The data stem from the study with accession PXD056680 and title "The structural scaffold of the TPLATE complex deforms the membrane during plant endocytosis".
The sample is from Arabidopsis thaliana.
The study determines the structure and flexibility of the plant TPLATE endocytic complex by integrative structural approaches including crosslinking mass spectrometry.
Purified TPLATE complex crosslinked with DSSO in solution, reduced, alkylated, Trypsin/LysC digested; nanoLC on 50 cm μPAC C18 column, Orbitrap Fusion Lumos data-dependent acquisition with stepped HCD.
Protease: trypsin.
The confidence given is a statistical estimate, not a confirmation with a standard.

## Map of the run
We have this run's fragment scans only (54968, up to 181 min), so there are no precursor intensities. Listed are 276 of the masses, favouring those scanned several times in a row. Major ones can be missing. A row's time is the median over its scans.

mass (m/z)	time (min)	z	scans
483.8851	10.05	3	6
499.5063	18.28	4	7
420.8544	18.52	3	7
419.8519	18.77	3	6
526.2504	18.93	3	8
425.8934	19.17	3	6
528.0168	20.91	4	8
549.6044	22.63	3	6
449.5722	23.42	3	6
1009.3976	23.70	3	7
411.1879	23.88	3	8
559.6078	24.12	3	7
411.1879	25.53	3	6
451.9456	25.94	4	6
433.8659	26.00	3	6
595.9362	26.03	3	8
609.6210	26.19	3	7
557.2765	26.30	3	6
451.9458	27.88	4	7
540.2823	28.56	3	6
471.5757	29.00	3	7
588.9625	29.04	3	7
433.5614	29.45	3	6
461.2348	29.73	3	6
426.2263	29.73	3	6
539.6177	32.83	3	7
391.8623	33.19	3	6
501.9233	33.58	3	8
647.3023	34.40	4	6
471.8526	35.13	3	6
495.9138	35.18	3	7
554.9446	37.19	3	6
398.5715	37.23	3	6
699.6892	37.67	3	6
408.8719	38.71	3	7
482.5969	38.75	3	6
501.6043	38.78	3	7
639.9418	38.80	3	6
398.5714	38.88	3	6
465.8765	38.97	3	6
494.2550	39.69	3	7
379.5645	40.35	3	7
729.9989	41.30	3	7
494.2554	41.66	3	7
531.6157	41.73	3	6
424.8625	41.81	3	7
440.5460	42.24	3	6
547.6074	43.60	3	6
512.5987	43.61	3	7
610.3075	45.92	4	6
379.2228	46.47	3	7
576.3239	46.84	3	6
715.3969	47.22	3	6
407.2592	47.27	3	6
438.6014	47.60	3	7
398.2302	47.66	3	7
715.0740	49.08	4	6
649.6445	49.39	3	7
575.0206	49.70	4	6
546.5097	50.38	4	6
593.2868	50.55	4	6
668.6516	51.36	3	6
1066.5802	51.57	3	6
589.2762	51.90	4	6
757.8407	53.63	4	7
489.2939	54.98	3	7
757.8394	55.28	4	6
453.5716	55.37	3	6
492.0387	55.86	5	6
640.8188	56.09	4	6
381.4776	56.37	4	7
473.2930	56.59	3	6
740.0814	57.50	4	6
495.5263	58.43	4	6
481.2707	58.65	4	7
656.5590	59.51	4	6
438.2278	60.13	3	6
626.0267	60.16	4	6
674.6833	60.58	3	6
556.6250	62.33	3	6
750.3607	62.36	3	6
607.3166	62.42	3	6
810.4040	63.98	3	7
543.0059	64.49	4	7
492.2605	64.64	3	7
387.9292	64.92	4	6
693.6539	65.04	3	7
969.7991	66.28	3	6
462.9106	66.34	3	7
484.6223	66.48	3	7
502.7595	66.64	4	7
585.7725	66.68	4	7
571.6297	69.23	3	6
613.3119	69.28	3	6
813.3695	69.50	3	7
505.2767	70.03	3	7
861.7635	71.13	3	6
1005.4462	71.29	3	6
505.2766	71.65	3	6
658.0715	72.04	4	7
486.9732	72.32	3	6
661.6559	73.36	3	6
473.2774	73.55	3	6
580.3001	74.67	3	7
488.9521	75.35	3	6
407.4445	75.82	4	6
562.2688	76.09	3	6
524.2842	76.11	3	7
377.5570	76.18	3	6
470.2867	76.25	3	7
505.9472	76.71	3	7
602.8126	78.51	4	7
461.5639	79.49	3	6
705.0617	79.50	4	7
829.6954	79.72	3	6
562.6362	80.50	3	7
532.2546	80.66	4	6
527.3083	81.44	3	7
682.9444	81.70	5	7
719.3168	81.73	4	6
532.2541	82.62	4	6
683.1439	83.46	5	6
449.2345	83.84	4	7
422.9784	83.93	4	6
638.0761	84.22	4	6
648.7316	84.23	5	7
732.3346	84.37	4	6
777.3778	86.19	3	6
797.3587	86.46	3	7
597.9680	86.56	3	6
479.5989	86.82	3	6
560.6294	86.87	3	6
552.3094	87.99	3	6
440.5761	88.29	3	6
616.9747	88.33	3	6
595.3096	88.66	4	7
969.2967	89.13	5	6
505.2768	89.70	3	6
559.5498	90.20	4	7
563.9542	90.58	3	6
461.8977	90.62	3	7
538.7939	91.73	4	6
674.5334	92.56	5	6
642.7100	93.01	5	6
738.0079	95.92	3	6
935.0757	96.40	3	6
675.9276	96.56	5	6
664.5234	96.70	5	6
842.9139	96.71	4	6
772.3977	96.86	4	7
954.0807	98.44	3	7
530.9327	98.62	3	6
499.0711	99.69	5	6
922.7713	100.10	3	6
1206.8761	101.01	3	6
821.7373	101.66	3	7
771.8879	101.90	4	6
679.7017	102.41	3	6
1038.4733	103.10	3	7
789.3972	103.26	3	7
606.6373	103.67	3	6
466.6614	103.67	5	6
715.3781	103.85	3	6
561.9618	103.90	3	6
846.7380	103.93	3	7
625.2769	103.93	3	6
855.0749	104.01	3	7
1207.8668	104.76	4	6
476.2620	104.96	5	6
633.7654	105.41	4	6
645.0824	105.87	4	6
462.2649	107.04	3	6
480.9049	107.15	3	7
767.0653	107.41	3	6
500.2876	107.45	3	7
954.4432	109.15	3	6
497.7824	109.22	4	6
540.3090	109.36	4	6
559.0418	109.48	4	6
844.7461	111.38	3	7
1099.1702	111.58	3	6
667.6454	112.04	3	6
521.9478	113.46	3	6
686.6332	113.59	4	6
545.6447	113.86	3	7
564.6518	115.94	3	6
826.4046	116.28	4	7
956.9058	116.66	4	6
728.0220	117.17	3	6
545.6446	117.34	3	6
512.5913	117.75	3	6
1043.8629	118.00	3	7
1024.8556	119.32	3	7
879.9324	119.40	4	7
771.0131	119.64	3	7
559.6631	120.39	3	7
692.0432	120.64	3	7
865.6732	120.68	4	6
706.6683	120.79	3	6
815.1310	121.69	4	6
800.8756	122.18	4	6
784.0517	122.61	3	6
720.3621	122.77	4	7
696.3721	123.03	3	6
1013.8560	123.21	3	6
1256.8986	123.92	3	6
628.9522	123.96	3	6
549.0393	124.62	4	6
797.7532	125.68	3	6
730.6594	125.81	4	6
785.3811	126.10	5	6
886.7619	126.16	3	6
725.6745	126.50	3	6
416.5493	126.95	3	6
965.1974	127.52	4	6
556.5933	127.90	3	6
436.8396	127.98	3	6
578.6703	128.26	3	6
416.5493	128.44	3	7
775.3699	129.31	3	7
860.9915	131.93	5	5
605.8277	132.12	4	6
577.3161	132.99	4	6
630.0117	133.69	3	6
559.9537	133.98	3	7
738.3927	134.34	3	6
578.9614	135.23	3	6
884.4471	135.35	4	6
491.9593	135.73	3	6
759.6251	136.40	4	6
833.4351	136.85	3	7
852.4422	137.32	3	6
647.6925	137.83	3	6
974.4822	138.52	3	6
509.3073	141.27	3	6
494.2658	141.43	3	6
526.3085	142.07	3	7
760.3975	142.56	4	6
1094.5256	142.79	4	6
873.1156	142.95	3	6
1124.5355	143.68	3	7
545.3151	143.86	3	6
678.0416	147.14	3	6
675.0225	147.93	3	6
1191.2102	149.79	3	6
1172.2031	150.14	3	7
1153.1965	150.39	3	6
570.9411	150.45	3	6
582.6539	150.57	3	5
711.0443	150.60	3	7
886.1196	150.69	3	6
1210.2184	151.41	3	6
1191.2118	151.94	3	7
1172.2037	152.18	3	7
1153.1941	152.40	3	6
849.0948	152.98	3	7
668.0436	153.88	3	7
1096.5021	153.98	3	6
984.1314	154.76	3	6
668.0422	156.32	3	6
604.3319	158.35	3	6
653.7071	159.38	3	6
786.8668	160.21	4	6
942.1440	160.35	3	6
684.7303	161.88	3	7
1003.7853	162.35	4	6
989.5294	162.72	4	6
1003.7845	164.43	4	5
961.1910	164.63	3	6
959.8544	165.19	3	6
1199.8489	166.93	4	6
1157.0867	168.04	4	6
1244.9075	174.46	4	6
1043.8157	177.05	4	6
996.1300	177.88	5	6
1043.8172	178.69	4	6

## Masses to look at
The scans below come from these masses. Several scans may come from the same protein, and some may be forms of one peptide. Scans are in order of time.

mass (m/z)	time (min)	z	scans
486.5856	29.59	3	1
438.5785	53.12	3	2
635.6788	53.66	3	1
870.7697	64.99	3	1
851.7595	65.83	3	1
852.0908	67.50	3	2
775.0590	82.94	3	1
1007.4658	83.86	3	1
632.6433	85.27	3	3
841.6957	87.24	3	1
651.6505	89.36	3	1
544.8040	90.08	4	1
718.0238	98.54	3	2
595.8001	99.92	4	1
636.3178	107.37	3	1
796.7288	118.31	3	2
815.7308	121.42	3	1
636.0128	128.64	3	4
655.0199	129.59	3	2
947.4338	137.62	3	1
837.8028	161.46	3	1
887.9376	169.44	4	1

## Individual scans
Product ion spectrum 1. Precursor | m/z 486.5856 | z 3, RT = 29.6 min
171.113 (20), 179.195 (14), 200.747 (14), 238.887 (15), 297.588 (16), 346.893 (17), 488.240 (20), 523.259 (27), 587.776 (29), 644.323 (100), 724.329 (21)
Match: GILEAHLSSC(cam)DKK, probability 90%
Source protein: a variant or close relative of Acetyl-CoA carboxylase 2 (ACC2, F4I1L3)
Peak identities:
171.113: b(2)
523.259: y(9)++
587.776: y(10)++
644.323: y(11)++
724.329: y(6)

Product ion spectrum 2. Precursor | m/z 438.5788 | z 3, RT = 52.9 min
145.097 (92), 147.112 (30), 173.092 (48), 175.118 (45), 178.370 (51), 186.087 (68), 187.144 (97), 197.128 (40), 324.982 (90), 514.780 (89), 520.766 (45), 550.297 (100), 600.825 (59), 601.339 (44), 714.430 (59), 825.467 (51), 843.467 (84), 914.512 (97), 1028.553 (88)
Match: LTANAEIH(cam)LFK, probability 70%
Source protein: Eukaryotic translation initiation factor isoform 4E (EIF(ISO)4E, O04663), if the peptide is right
Peak identities:
145.097: internal TA-CO
147.112: y(1)
173.092: internal TA
186.087: internal AN
187.144: a(2)
197.128: b(2)-H2O
514.780: y(8)++
550.297: y(9)++
600.825: y(10)++
601.339: y(4)
714.430: y(5)
825.467: y(6)-H2O
843.467: y(6)
914.512: y(7)
1028.553: y(8)

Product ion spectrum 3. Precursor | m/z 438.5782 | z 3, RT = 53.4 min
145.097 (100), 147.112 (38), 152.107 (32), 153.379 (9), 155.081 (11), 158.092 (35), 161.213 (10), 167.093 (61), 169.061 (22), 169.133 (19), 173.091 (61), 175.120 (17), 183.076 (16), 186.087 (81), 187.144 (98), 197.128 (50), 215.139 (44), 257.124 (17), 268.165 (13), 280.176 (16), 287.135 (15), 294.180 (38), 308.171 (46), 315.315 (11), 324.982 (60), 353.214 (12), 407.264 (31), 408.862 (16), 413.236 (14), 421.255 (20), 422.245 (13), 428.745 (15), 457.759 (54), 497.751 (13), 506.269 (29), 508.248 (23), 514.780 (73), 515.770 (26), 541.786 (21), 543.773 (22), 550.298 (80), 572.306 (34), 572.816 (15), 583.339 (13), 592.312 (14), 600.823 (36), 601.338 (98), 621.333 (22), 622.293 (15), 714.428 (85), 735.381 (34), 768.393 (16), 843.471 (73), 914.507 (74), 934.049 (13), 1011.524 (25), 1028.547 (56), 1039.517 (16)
Match: LTANAEIH(cam)LFK, probability 75%
Source protein: Eukaryotic translation initiation factor isoform 4E (EIF(ISO)4E, O04663), if the peptide is right
Peak identities:
145.097: internal TA-CO
147.112: y(1)
155.081: internal TA-H2O
158.092: internal AN-CO
173.091: internal TA
186.087: internal AN
187.144: a(2)
197.128: b(2)-H2O
215.139: b(2)
257.124: internal ANA
268.165: b(3)-H2O
280.176: internal IH(cam)-CO
287.135: internal TAN
294.180: y(2)
308.171: internal IH(cam)
407.264: y(3)
413.236: y(6)-H2O++
421.255: internal IH(cam)L
457.759: y(7)++
506.269: y(8)-NH3++
508.248: internal AEIH(cam)
514.780: y(8)++
541.786: y(9)-NH3++
550.298: y(9)++
592.312: y(10)-NH3++
600.823: y(10)++
714.428: y(5)
843.471: y(6)
914.507: y(7)
1011.524: y(8)-NH3
1028.547: y(8)

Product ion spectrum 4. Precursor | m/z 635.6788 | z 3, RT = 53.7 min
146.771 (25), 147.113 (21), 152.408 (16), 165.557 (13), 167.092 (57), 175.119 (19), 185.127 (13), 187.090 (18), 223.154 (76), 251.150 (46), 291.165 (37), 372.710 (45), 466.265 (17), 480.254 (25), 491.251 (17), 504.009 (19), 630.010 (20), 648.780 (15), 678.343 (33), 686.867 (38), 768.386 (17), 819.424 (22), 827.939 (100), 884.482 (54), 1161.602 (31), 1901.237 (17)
Match: HISLVH(cam)SQVSLNIEGSK, probability 90%
Source protein: Acetyl-CoA carboxylase 2 (ACC2, F4I1L3) (or a close relative)
Peak identities:
147.113: y(1)
223.154: a(2)
251.150: b(2)
291.165: y(3)
372.710: b(6)++
480.254: b(8)++
678.343: y(12)++
686.867: b(12)++
819.424: y(15)-NH3++
827.939: y(15)++
884.482: y(16)++
1161.602: y(11)

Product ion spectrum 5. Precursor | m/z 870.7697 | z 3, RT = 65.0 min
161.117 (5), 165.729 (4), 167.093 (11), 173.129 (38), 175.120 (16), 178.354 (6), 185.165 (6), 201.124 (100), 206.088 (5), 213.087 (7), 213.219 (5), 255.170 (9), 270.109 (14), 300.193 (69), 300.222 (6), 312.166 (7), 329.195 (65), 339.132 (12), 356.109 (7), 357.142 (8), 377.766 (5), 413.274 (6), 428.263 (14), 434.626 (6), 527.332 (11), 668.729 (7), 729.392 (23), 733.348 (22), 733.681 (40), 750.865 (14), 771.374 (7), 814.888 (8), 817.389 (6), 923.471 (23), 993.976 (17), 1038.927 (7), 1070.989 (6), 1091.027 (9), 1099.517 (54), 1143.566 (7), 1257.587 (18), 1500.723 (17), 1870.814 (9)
Match: TVVLPDGSVNGAGSVNGYH(cam)SDVVPGR, probability 90%
Source protein: Acetyl-CoA carboxylase 2 (ACC2, F4I1L3)
Peak identities:
173.129: a(2)
175.120: y(1)
201.124: b(2)
213.087: internal PD
270.109: internal PDG
300.193: b(3)
312.166: y(3)-NH3
329.195: y(3)
357.142: internal PDGS
413.274: b(4)
428.263: y(4)
527.332: y(5)
729.392: y(7)
750.865: y(14)++
814.888: y(16)++
923.471: y(8)
1099.517: y(22)++
1143.566: y(10)
1500.723: y(14)

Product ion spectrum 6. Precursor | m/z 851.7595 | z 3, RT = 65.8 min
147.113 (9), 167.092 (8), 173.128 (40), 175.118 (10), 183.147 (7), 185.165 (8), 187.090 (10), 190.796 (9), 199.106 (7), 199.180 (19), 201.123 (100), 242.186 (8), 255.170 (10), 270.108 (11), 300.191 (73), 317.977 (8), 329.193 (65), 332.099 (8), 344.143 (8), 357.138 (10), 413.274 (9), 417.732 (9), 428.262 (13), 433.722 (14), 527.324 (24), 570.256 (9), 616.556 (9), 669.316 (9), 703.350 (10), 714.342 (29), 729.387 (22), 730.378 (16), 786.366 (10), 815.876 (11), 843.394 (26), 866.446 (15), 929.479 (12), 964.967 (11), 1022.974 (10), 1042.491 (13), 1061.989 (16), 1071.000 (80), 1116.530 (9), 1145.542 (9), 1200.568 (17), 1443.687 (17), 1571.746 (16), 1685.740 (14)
Compared with scan 5, this peptide measures about 57.03 Da lighter. The peaks in common include scan 5's b(2), b(3), b(4), y(1), y(3), y(4), y(5) and y(7). Moved by the same mass, divided by the ion's charge: that scan's y(8) to 866.446, y(14) to 1443.687, y(16)++ to 786.366, y(22)++ to 1071.000.
Match: TVVLPDGSVNGAGSVNGYHSDVVPGR, probability 99%
Source protein: Acetyl-CoA carboxylase 2 (ACC2, F4I1L3)
Peak identities:
173.128: a(2)
175.118: y(1)
201.123: b(2)
270.108: internal PDG
300.191: b(3)
329.193: y(3)
357.138: internal PDGS
413.274: b(4)
428.262: y(4)
433.722: y(8)++
527.324: y(5)
729.387: y(7)
786.366: y(16)++
843.394: y(17)++
866.446: y(8)
964.967: y(20)++
1061.989: y(22)-H2O++
1071.000: y(22)++
1200.568: y(11)
1443.687: y(14)
1571.746: y(16)

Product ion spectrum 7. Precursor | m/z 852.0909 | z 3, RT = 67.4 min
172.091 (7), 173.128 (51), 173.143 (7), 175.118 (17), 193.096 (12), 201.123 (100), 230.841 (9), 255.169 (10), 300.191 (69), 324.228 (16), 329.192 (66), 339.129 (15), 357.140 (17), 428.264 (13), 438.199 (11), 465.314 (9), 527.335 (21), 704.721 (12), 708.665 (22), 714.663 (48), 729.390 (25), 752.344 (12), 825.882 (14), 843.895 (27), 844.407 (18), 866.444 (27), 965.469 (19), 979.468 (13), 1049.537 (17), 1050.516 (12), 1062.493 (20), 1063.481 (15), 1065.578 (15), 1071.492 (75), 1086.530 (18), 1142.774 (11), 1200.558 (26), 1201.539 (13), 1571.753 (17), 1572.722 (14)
Against scan 6, this peptide measures about 0.99 Da heavier. Recurring here: scan 6's b(3), y(1), y(3), y(4), y(5), y(7), y(8) and y(16). Moved by the same mass, divided by the ion's charge: that scan's y(17)++ to 843.895, y(22)++ to 1071.492.
Match: TVVLPDGSVN(deam)GAGSVNGYHSDVVPGR, probability 65%; else TVVLPDGSVNGAGSVN(deam)GYHSDVVPGR, probability 30%
Source protein: Acetyl-CoA carboxylase 2 (ACC2, F4I1L3)
Peak identities (best match):
173.128: a(2)
175.118: y(1)
201.123: b(2)
300.191: b(3)
329.192: y(3)
357.140: internal PDGS
428.264: y(4)
527.335: y(5)
729.390: y(7)
843.895: y(17)++
866.444: y(8)
1062.493: y(22)-H2O++
1071.492: y(22)++
1086.530: y(10)
1571.753: y(16)

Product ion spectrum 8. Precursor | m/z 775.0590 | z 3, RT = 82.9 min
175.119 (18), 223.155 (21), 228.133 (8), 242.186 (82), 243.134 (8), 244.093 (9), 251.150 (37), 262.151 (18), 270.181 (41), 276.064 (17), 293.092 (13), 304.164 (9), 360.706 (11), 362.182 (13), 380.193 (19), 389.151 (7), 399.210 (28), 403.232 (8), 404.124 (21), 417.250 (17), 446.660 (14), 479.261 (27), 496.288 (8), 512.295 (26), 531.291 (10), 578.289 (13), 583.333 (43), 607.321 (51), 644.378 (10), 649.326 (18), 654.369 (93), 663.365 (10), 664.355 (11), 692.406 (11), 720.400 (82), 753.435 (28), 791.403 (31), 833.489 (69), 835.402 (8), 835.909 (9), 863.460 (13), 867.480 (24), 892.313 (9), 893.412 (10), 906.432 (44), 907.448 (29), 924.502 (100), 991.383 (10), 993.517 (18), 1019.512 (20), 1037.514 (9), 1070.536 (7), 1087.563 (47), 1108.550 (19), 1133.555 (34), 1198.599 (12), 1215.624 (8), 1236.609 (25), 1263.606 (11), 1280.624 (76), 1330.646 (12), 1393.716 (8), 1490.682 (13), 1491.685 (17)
Match: HLEVQLLC(cam)DQYGNVAALHSR, probability 99%
Source protein: a variant or close relative of Acetyl-CoA carboxylase 2 (ACC2, F4I1L3)
Peak identities:
175.119: y(1)
223.155: a(2)
228.133: internal VQ
243.134: internal LE
244.093: internal DQ
251.150: b(2)
262.151: y(2)
276.064: internal C(cam)D
304.164: b(5)++
360.706: b(6)++
362.182: b(3)-H2O
380.193: b(3)
389.151: internal LC(cam)D
399.210: y(3)
404.124: internal C(cam)DQ
417.250: b(7)++
479.261: b(4)
512.295: y(4)
583.333: y(5)
607.321: b(5)
654.369: y(6)
692.406: a(6)
720.400: b(6)
753.435: y(7)
833.489: b(7)
835.402: b(14)++
835.909: b(14)++ M+1
867.480: y(8)
906.432: b(16)++
924.502: y(9)
993.517: b(8)
1070.536: y(10)-NH3
1087.563: y(10)
1108.550: b(9)
1198.599: y(11)-NH3
1215.624: y(11)
1236.609: b(10)
1330.646: y(12)
1490.682: y(13)
1491.685: y(13) M+1

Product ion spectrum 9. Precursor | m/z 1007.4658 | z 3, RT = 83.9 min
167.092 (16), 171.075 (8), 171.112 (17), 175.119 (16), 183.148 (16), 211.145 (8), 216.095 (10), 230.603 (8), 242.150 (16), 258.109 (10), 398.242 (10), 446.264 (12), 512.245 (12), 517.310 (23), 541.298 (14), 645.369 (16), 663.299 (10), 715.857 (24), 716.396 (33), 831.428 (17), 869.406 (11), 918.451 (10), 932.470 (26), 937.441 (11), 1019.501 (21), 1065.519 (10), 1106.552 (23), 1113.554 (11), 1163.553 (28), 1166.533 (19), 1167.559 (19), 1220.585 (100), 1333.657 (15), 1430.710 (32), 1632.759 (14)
Match: AVIQESDDSWGAEDSPIGGSSTDAQASALR, probability 99%
Source protein: NF-X1-type zinc finger protein NFXL1 (NFXL1, Q9SY59)
Peak identities:
171.112: b(2)
175.119: y(1)
242.150: internal IQ
446.264: y(4)
517.310: y(5)
541.298: b(5)
645.369: y(6)
715.857: y(15)++
716.396: y(7)
831.428: y(8)
932.470: y(9)
1019.501: y(10)
1106.552: y(11)
1163.553: y(12)
1220.585: y(13)
1333.657: y(14)
1430.710: y(15)
1632.759: y(17)

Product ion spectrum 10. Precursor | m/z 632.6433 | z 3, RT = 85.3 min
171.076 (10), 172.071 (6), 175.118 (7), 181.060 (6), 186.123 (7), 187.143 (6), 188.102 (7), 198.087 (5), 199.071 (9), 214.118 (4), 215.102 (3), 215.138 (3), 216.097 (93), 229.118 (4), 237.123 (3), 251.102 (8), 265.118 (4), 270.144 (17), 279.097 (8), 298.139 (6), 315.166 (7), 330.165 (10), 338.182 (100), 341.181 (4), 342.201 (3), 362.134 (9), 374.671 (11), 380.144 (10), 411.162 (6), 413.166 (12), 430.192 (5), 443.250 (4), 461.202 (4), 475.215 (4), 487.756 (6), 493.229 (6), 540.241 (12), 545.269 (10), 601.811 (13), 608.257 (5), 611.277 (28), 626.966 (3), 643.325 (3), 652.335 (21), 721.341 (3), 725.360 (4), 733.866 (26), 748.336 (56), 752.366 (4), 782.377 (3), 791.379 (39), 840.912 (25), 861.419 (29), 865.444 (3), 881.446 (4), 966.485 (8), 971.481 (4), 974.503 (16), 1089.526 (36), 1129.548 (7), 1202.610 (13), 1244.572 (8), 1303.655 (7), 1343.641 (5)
Match: TNVDYTIDLLHASDYR, probability 99%
Source protein: Acetyl-CoA carboxylase 2 (ACC2, F4I1L3) (or a close relative)
Peak identities:
175.118: y(1)
186.123: internal NV-CO
187.143: internal TI-CO
188.102: a(2)
198.087: b(2)-H2O
199.071: b(2)-NH3
214.118: internal NV
215.102: internal VD
215.138: internal TI
216.097: b(2)
229.118: internal ID
237.123: internal YT-CO
251.102: internal DY-CO
265.118: internal YT
279.097: internal DY
298.139: b(3)-NH3
315.166: b(3)
330.165: internal TID
338.182: y(2)
342.201: internal IDL
362.134: internal DYT-H2O
374.671: y(6)++
380.144: internal DYT
411.162: internal HASD
413.166: b(4)-NH3
430.192: b(4)
443.250: internal TIDL
487.756: y(8)++
493.229: internal DYTI
540.241: y(4)
545.269: y(9)++
601.811: y(10)++
611.277: y(5)
626.966: precursor-NH3+++
643.325: b(11)++
652.335: y(11)++
733.866: y(12)++
748.336: y(6)
782.377: y(13)-H2O++
791.379: y(13)++
840.912: y(14)++
861.419: y(7)
974.503: y(8)
1089.526: y(9)
1202.610: y(10)
1303.655: y(11)

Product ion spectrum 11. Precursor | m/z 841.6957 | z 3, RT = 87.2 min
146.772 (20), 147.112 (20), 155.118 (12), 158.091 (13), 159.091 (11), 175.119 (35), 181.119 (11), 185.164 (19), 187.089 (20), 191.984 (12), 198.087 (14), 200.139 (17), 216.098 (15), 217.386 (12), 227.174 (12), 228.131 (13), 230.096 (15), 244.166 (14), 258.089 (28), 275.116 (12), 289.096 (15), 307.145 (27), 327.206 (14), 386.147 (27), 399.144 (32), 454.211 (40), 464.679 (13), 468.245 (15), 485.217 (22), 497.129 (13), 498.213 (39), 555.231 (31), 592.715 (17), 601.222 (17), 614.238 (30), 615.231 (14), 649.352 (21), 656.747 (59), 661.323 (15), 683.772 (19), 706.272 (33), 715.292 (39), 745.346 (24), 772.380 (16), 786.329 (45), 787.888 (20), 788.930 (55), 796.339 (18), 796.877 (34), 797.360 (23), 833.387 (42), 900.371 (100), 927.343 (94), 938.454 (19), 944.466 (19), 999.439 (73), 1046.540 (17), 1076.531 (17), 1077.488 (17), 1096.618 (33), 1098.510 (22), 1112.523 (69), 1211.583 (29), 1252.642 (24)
Match: TC(cam)HVGPC(cam)DPC(cam)QVLVNATC(cam)FC(cam)K, probability 99%
Source protein: NF-X1-type zinc finger protein NFXL1 (NFXL1, Q9SY59)
Peak identities:
147.112: y(1)
230.096: internal PC(cam)-CO
258.089: internal PC(cam)
289.096: internal C(cam)Q
307.145: y(2)
386.147: internal PC(cam)Q
399.144: b(3)
454.211: y(3)
485.217: internal PC(cam)QV
498.213: b(4)
555.231: b(5)
592.715: b(10)++
614.238: y(4)
656.747: b(11)++
661.323: y(11)-H2O++
706.272: b(12)++
715.292: y(5)
786.329: y(6)
900.371: y(7)
927.343: b(8)
999.439: y(8)
1112.523: y(9)
1211.583: y(10)

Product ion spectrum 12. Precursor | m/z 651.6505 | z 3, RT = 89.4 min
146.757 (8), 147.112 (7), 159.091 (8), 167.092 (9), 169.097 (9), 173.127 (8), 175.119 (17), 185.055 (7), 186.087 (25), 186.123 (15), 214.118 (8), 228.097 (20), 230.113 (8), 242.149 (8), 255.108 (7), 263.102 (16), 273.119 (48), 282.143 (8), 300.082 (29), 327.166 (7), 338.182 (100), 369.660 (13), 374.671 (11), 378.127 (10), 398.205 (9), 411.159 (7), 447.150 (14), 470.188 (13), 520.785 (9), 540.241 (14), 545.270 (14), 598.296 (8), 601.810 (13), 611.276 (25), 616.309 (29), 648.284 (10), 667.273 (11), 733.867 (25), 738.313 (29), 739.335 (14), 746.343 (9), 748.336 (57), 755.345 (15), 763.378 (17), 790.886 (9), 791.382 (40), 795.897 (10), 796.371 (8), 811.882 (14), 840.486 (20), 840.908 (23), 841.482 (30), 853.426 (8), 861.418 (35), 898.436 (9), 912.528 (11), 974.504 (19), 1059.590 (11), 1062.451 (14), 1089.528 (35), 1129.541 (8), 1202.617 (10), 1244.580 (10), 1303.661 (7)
Relative to scan 10, this peptide measures about 57.02 Da heavier. Recurring here: that scan's y(9), y(9)++, y(10), y(10)++, y(11), y(12)++, y(13)++ and y(14)++. Moved by the same mass: that scan's b(2) to 273.119.
Match: (cam)-TNVDYTIDLLHASDYR, probability 65%
Source protein: Acetyl-CoA carboxylase 2 (ACC2, F4I1L3) (or a close relative), if the peptide is right
Peak identities:
175.119: y(1)
186.123: internal NV-CO
214.118: internal NV
255.108: b(2)-H2O
273.119: b(2)
338.182: y(2)
374.671: y(6)++
411.159: internal HASD
470.188: b(4)-NH3
540.241: y(4)
545.270: y(9)++
601.810: y(10)++
611.276: y(5)
733.867: y(12)++
748.336: y(6)
791.382: y(13)++
840.908: y(14)++
861.418: y(7)
974.504: y(8)
1089.528: y(9)
1202.617: y(10)
1303.661: y(11)

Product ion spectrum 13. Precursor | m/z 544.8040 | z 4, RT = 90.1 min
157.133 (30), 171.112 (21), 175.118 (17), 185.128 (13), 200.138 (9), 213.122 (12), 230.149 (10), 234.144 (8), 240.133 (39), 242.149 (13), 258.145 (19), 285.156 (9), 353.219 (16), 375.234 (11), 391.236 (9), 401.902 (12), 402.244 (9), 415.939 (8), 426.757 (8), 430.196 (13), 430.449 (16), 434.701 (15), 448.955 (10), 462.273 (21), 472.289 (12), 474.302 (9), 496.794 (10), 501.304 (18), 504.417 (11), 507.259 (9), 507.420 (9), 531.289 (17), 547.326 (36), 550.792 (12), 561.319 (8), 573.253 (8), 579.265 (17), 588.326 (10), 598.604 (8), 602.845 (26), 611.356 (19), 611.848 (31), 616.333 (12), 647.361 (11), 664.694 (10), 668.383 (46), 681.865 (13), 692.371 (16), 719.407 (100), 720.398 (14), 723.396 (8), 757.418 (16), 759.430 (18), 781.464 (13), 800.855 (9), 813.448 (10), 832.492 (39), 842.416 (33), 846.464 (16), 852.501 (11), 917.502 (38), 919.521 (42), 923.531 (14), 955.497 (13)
Match: ALTQHYGAIQGLAALGHTVVR, probability 99%
Source protein: Transcription initiation factor TFIID subunit 6 (TAF6, Q9MAU3)
Peak identities:
157.133: a(2)
175.118: y(1)
185.128: b(2)
242.149: internal GAI
391.236: y(7)++
426.757: y(8)++
462.273: y(9)++
474.302: y(4)
547.326: y(11)++
588.326: y(17)+++
602.845: y(12)-NH3++
611.356: y(5)
664.694: y(19)+++
668.383: y(6)
781.464: y(7)
842.416: b(8)
852.501: y(8)
923.531: y(9)
955.497: b(9)

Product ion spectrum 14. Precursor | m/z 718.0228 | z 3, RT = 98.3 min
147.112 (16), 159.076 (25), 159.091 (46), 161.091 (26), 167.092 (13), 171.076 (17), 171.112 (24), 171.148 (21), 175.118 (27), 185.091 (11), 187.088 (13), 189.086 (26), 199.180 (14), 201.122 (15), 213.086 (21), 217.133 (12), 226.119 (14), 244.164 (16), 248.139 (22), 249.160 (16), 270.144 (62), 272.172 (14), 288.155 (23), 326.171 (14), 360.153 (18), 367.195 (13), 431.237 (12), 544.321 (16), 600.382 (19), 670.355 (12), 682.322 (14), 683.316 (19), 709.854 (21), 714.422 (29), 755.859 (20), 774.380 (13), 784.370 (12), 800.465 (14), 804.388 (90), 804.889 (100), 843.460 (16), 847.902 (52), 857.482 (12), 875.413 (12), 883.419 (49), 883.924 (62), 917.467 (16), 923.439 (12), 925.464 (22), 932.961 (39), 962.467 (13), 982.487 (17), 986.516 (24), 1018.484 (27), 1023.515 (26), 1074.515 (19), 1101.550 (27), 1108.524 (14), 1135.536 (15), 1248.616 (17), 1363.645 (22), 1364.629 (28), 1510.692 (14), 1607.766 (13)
Match: TSVVASPFDFDEAE(cam)SLRPK, probability 55%; else TSVVASPFDFDE(cam)AESLRPK, probability 15%
Source protein: Acetyl-CoA carboxylase 2 (ACC2, F4I1L3), if the peptide is right
Peak identities (best match):
147.112: y(1)
159.076: internal AS
161.091: a(2)
171.076: b(2)-H2O
171.112: internal VA
185.091: internal SP
189.086: b(2)
201.122: internal SL
244.164: y(2)
270.144: b(3)-H2O
288.155: b(3)
360.153: internal PFD
600.382: y(5)
682.322: y(11)++
755.859: y(12)++
804.388: y(13)++
804.889: y(13)++ M+1
847.902: y(14)++
857.482: y(7)
883.419: y(15)++
883.924: y(15)++ M+1
932.961: y(16)++
982.487: y(17)++
986.516: y(8)
1101.550: y(9)
1248.616: y(10)
1363.645: y(11)
1607.766: y(13)

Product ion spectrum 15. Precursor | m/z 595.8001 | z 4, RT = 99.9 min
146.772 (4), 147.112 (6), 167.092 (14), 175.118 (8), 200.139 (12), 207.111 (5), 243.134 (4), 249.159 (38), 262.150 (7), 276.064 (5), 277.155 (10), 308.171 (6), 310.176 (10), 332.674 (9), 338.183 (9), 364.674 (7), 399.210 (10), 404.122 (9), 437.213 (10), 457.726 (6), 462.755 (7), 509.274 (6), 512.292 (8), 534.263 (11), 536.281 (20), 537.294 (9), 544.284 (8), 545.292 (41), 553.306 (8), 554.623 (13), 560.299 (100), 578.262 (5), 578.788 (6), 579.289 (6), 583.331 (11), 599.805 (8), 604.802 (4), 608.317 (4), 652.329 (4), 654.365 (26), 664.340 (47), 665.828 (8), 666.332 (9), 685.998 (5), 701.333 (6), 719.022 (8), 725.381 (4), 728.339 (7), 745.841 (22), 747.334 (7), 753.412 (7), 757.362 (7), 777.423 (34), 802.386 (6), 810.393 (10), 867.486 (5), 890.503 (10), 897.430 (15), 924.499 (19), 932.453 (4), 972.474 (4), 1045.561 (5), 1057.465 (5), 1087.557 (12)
Relative to scan 8, this peptide measures about 57.02 Da heavier. The peaks in common include scan 8's y(2), y(3), y(4), y(5), y(6), y(8), y(9) and y(10). Moved by the same mass, divided by the ion's charge: that scan's b(2) to 308.171, b(3) to 437.213, b(4) to 536.281, b(5) to 664.340, b(5)++ to 332.674.
Match: H(cam)LEVQLLC(cam)DQYGNVAALHSR, probability 55%; else (cam)-HLEVQLLC(cam)DQYGNVAALHSR, probability 20%
Source protein: a variant or close relative of Acetyl-CoA carboxylase 2 (ACC2, F4I1L3), if the peptide is right
Peak identities (best match):
167.092: a(1)
175.118: y(1)
243.134: internal LE
262.150: y(2)
276.064: internal C(cam)D
308.171: b(2)
332.674: b(5)++
338.183: internal LHS
399.210: y(3)
404.122: internal C(cam)DQ
437.213: b(3)
462.755: y(9)++
512.292: y(4)
536.281: b(4)
544.284: y(10)++
583.331: y(5)
599.805: y(11)-NH3++
608.317: y(11)++
654.365: y(6)
664.340: b(5)
665.828: y(12)++
666.332: y(12)++ M+1
745.841: y(13)++
757.362: b(12)++
777.423: b(6)
802.386: y(14)++
867.486: y(8)
890.503: b(7)
924.499: y(9)
1087.557: y(10)

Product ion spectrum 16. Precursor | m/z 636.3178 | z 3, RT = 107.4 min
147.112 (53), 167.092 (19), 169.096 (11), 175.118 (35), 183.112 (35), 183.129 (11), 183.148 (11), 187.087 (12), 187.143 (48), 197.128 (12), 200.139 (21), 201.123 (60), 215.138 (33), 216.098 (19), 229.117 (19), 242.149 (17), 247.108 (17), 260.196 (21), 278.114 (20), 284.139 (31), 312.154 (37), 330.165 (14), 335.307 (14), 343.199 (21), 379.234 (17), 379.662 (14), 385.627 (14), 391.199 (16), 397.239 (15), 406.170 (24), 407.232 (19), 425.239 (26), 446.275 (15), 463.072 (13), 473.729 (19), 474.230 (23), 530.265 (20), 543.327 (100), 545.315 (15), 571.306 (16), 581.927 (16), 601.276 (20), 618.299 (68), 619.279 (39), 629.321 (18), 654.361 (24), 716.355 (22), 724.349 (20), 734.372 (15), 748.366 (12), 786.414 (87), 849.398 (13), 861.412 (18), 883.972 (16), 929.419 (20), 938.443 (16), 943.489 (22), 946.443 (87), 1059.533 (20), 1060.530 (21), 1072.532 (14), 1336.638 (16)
Match: EVTIQYNLC(cam)NEPWIK, probability 99%
Source protein: hypothetical protein (AT9943_LOCUS18664, A0A7G2F6T4)
Peak identities:
147.112: y(1)
187.143: internal TI-CO
197.128: internal TI-H2O
201.123: a(2)
215.138: internal TI
229.117: b(2)
242.149: internal IQ
260.196: y(2)
278.114: internal YN
284.139: internal PW
312.154: b(3)-H2O
330.165: b(3)
343.199: internal TIQ
391.199: internal YNL
406.170: internal QYN
425.239: b(4)-H2O
446.275: y(3)
473.729: y(7)++
530.265: y(8)++
543.327: y(4)
571.306: b(5)
654.361: y(5)-H2O
716.355: b(6)-H2O
724.349: y(11)-NH3++
734.372: b(6)
786.414: y(6)
929.419: y(7)-NH3
943.489: b(8)-H2O
946.443: y(7)
1059.533: y(8)
1060.530: y(8) M+1
1336.638: y(10)

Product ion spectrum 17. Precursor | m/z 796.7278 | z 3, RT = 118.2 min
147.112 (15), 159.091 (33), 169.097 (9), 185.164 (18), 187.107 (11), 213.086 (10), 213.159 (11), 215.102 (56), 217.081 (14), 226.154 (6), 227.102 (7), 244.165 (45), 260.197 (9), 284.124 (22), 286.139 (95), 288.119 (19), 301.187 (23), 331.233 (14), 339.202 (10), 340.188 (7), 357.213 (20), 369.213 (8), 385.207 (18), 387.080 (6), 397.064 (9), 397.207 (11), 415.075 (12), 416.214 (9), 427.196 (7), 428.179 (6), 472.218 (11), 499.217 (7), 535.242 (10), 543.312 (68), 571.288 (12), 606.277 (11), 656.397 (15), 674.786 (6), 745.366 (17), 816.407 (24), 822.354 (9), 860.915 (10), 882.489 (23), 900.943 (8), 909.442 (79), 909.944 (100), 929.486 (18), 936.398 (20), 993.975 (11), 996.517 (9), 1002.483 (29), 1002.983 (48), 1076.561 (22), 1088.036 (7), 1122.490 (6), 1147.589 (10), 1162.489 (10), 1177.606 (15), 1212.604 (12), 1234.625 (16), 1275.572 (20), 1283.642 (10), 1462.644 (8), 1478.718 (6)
Match: VDAVWPGWGHASENPELPDALK, probability 99%
Source protein: Acetyl-CoA carboxylase 2 (ACC2, F4I1L3)
Peak identities:
147.112: y(1)
159.091: imm W
187.107: a(2)
213.086: internal PD
215.102: b(2)
217.081: internal SE
227.102: internal PE
260.197: y(2)
284.124: internal PDA
286.139: b(3)
288.119: internal ASE
331.233: y(3)
340.188: internal PEL
357.213: a(4)
385.207: b(4)
397.207: internal LPDA
428.179: internal SENP
472.218: internal DAVW
535.242: internal PGWGH
543.312: y(5)
571.288: b(5)
606.277: internal PGWGHA
656.397: y(6)
860.915: y(16)++
882.489: y(8)
909.442: y(17)++
909.944: y(17)++ M+1
993.975: y(18)-NH3++
1002.483: y(18)++
1002.983: y(18)++ M+1
1212.604: y(11)
1283.642: y(12)

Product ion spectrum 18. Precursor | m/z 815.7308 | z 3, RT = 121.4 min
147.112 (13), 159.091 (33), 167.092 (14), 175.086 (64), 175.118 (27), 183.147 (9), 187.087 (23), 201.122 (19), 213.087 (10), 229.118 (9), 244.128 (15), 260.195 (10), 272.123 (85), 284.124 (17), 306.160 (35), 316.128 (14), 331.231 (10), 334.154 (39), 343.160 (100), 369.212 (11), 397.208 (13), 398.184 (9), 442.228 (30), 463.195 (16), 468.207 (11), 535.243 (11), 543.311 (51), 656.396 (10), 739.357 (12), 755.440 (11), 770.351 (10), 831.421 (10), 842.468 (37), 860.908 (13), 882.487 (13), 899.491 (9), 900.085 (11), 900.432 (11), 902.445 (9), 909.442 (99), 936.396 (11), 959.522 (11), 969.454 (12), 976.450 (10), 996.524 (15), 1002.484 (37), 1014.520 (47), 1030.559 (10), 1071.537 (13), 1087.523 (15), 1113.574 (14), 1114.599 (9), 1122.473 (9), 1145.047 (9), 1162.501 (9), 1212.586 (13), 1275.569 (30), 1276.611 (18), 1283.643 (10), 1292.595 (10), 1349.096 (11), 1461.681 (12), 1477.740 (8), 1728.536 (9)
Compared with scan 17, the neutral mass is about 57.01 Da heavier. The peaks in common include scan 17's y(3), y(5), y(6), y(8), y(12), y(16)++, y(17)++ and y(18)++. Moved by the same mass: scan 17's b(4) to 442.228.
Match: (cam)-VDAVWPGWGHASENPELPDALK, probability 85%
Source protein: Acetyl-CoA carboxylase 2 (ACC2, F4I1L3)
Peak identities:
147.112: y(1)
159.091: imm W
213.087: internal PD
244.128: a(2)
260.195: y(2)
272.123: b(2)
284.124: internal PDA
331.231: y(3)
343.160: b(3)
397.208: internal LPDA
398.184: internal PGWG
442.228: b(4)
543.311: y(5)
656.396: y(6)
739.357: y(14)++
860.908: y(16)++
882.487: y(8)
900.432: y(17)-H2O++
909.442: y(17)++
996.524: y(9)
1002.484: y(18)++
1087.523: y(20)++
1145.047: y(21)++
1283.643: y(12)
1477.740: y(14)

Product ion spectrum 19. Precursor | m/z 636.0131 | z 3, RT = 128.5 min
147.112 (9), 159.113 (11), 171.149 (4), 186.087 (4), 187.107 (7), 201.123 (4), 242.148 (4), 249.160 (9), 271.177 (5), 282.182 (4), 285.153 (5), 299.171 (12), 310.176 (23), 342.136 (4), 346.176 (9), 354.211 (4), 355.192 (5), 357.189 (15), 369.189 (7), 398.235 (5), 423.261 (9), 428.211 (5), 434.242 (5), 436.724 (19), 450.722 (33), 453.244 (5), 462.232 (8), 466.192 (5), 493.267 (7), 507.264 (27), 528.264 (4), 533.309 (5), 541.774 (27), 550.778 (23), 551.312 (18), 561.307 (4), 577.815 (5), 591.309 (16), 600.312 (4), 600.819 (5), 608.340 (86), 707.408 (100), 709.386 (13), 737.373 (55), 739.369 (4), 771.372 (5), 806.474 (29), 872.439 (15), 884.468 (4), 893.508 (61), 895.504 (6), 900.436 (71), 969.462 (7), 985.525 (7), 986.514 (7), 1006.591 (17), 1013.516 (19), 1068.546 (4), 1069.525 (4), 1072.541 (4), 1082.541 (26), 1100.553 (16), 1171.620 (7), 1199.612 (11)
Match: AERPPWYLSVVGGALYK, probability 99%
Source protein: Acetyl-CoA carboxylase 2 (ACC2, F4I1L3) (or a close relative)
Peak identities:
147.112: y(1)
159.113: internal SV-CO
186.087: internal GGA
187.107: internal SV
201.123: internal LS
242.148: internal GAL
285.153: internal VGGA
299.171: internal GGAL
310.176: y(2)
354.211: y(7)++
357.189: b(3)
369.189: b(6)++
423.261: y(3)
450.722: b(7)++
507.264: b(8)++
541.774: b(9)-H2O++
550.778: b(9)++
551.312: y(5)
591.309: y(6)-NH3
600.312: b(10)++
600.819: b(10)++ M+1
608.340: y(6)
707.408: y(7)
737.373: b(6)
806.474: y(8)
872.439: a(7)
893.508: y(9)
900.436: b(7)
985.525: a(8)
1006.591: y(10)
1013.516: b(8)
1082.541: b(9)-H2O
1100.553: b(9)
1171.620: a(10)
1199.612: b(10)

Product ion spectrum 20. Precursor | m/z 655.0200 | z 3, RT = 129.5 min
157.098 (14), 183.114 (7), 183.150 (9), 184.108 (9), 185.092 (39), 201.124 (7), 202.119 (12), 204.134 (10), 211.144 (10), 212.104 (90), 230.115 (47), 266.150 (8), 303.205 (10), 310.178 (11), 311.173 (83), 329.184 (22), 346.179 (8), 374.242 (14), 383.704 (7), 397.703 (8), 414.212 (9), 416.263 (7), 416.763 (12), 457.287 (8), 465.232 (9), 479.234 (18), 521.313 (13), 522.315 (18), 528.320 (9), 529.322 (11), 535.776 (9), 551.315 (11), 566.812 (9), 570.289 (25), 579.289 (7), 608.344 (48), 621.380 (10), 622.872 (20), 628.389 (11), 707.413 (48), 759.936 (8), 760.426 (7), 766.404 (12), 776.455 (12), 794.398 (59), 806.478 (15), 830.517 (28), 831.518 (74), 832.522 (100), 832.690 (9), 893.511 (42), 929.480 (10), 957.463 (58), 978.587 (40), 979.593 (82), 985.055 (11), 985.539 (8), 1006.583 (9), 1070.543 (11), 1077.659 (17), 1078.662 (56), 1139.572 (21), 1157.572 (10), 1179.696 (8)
Match: AE(cam)RPPWYLSVVGGALYK, probability 35%; else (cam)-AERPPWYLSVVGGALYK, probability 30%
Source protein: Acetyl-CoA carboxylase 2 (ACC2, F4I1L3) (or a close relative), if the peptide is right
Peak identities (best match):
230.115: a(2)
310.178: y(2)
397.703: b(6)++
414.212: b(3)
479.234: b(7)++
535.776: b(8)++
551.315: y(5)
570.289: b(9)-H2O++
579.289: b(9)++
608.344: y(6)
707.413: y(7)
766.404: a(6)
794.398: b(6)
806.478: y(8)
893.511: y(9)
957.463: b(7)
1006.583: y(10)
1070.543: b(8)
1139.572: b(9)-H2O
1157.572: b(9)

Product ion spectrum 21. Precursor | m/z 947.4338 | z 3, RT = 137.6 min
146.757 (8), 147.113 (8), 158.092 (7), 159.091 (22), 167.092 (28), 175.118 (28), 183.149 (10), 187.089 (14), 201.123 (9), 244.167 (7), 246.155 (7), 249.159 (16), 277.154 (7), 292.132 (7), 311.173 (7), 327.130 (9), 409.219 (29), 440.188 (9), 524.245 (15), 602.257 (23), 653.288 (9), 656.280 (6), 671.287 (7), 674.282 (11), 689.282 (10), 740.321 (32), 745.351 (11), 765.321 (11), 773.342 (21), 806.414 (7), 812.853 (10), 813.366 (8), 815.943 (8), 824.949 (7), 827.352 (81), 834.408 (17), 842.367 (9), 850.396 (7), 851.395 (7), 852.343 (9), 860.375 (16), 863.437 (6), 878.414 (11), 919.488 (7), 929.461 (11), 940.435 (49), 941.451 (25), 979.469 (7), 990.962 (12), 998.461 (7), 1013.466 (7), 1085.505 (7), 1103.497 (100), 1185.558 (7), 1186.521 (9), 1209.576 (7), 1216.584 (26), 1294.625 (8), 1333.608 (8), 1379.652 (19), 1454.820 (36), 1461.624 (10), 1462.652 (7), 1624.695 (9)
Match: VGWSDEVSPGN(deam)GFQYIYLSSEDYAR, probability 75%; else VGWSDEVSPGNGFQYIYLSSEDYAR as its M+1 isotope, probability 5%
Source protein: a variant or close relative of Acetyl-CoA carboxylase 2 (ACC2, F4I1L3), if the peptide is right
Peak identities (best match):
158.092: y(1)-NH3
159.091: imm W
175.118: y(1)
201.123: internal LS
246.155: y(2)
249.159: internal YI-CO
277.154: internal YI
327.130: internal PGN(deam)G
409.219: y(3)
524.245: y(4)
602.257: internal PGN(deam)GFQ
653.288: y(5)
674.282: b(6)
740.321: y(6)
745.351: y(12)-H2O++
773.342: b(7)
827.352: y(7)
842.367: b(8)-H2O
860.375: b(8)
940.435: y(8)
1103.497: y(9)
1216.584: y(10)
1379.652: y(11)
1461.624: b(14)
1624.695: b(15)

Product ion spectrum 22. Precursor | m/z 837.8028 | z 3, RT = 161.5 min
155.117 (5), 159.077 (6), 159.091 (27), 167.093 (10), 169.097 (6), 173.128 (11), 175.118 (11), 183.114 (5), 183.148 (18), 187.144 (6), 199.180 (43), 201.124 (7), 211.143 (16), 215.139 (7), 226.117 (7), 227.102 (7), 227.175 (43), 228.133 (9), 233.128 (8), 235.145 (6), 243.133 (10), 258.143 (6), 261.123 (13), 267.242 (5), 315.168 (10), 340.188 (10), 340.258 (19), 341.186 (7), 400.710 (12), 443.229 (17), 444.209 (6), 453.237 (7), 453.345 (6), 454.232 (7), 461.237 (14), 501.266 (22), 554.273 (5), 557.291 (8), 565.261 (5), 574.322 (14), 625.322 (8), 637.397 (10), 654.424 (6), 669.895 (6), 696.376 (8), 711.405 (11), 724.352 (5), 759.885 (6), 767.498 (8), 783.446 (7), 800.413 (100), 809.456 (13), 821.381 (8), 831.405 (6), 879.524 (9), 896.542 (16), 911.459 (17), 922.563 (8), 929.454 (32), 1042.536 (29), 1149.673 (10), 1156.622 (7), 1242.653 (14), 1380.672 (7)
Match: LLILSNLEPYLSLLEPELNAEK, probability 99%
Source protein: Transcription initiation factor TFIID subunit 6 (TAF6, Q9MAU3)
Peak identities:
173.128: internal LS-CO
183.114: internal LS-H2O
199.180: a(2)
201.124: internal LS
215.139: internal LE-CO
227.102: internal EP
227.175: b(2)
228.133: internal NL
233.128: internal PY-CO
243.133: internal LE
258.143: y(2)-H2O
261.123: internal PY
315.168: internal LSN
340.188: internal LEP
340.258: b(3)
400.710: y(7)++
444.209: y(4)-NH3
453.345: b(4)
461.237: y(4)
557.291: y(5)-NH3
574.322: y(5)
637.397: b(6)-NH3
767.498: b(7)
800.413: y(7)
879.524: b(8)-NH3
896.542: b(8)
929.454: y(8)
1042.536: y(9)
1242.653: y(11)

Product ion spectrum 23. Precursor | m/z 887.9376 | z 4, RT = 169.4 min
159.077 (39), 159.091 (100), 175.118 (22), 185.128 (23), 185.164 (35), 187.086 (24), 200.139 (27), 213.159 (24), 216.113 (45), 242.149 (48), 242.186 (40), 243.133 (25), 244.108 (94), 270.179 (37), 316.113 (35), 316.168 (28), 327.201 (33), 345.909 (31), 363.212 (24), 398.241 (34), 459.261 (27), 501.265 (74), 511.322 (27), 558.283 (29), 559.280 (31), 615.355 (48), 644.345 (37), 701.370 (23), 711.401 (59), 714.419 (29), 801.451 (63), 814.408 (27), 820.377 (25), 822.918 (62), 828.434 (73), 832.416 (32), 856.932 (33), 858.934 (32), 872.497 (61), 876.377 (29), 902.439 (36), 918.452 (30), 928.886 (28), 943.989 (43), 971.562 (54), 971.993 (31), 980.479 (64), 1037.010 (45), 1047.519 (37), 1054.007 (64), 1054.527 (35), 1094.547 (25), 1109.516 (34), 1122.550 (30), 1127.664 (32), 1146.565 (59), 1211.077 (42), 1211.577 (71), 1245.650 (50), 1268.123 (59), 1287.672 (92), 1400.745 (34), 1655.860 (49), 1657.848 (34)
Match: GWLETLMALIGEQFDEADEIC(cam)GVVASVRPQSK, probability 90%
Source protein: Eukaryotic translation initiation factor isoform 4E (EIF(ISO)4E, O04663)
Peak identities:
159.091: imm W
216.113: a(2)
244.108: b(2)
270.179: internal VVA
316.113: internal DEA
316.168: internal LMA
327.201: internal GVVA
459.261: y(4)
615.355: y(5)
644.345: y(12)++
714.419: y(6)
801.451: y(7)
814.408: y(15)-NH3++
822.918: y(15)++
872.497: y(8)
902.439: b(8)
971.562: y(9)
980.479: y(18)++
1054.007: y(19)++
1109.516: y(20)-NH3++
1127.664: y(11)
1211.077: y(22)++
1211.577: y(22)++ M+1
1287.672: y(12)
1400.745: y(13)

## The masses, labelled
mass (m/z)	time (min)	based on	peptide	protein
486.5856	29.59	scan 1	GILEAHLSSC(cam)DKK	a variant or close relative of ACC2
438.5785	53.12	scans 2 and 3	LTANAEIH(cam)LFK (uncertain)	EIF(ISO)4E, if the peptide is right
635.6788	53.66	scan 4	HISLVH(cam)SQVSLNIEGSK	ACC2 (or a close relative)
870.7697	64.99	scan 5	TVVLPDGSVNGAGSVNGYH(cam)SDVVPGR	ACC2
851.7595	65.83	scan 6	TVVLPDGSVNGAGSVNGYHSDVVPGR	ACC2
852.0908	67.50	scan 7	TVVLPDGSVN(deam)GAGSVNGYHSDVVPGR (site uncertain)	ACC2
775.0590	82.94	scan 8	HLEVQLLC(cam)DQYGNVAALHSR	a variant or close relative of ACC2
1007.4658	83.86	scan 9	AVIQESDDSWGAEDSPIGGSSTDAQASALR	NFXL1
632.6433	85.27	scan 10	TNVDYTIDLLHASDYR	ACC2 (or a close relative)
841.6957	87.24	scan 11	TC(cam)HVGPC(cam)DPC(cam)QVLVNATC(cam)FC(cam)K	NFXL1
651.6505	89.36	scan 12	(cam)-TNVDYTIDLLHASDYR (uncertain)	ACC2 (or a close relative), if the peptide is right
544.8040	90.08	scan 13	ALTQHYGAIQGLAALGHTVVR	TAF6
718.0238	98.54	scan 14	TSVVASPFDFDEAE(cam)SLRPK (uncertain)	ACC2, if the peptide is right
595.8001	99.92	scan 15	H(cam)LEVQLLC(cam)DQYGNVAALHSR (uncertain)	a variant or close relative of ACC2, if the peptide is right
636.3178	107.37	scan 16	EVTIQYNLC(cam)NEPWIK	hypothetical protein (A0A7G2F6T4)
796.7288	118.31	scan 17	VDAVWPGWGHASENPELPDALK	ACC2
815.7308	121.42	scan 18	(cam)-VDAVWPGWGHASENPELPDALK	ACC2
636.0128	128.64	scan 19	AERPPWYLSVVGGALYK	ACC2 (or a close relative)
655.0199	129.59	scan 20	AE(cam)RPPWYLSVVGGALYK (only a guess)	ACC2 (or a close relative), if the peptide is right
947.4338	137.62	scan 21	VGWSDEVSPGN(deam)GFQYIYLSSEDYAR (uncertain)	a variant or close relative of ACC2, if the peptide is right
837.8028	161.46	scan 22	LLILSNLEPYLSLLEPELNAEK	TAF6
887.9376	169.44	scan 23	GWLETLMALIGEQFDEADEIC(cam)GVVASVRPQSK	EIF(ISO)4E

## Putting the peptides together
- Scans 1, 4, 5, 6, 7, 8, 10, 17, 18 and 19: 7 peptides of Acetyl-CoA carboxylase 2 (ACC2, F4I1L3) or of its close relatives. Scans 12, 14, 15, 20 and 21 may belong here too.
- Scans 9 and 11: 2 peptides of NF-X1-type zinc finger protein NFXL1 (NFXL1, Q9SY59). These scans cover residues 398-418 and 1095-1124 of its 1188 residues.
- Scans 13 and 22: 2 peptides of Transcription initiation factor TFIID subunit 6 (TAF6, Q9MAU3). These scans cover residues 321-363 of its 549 residues.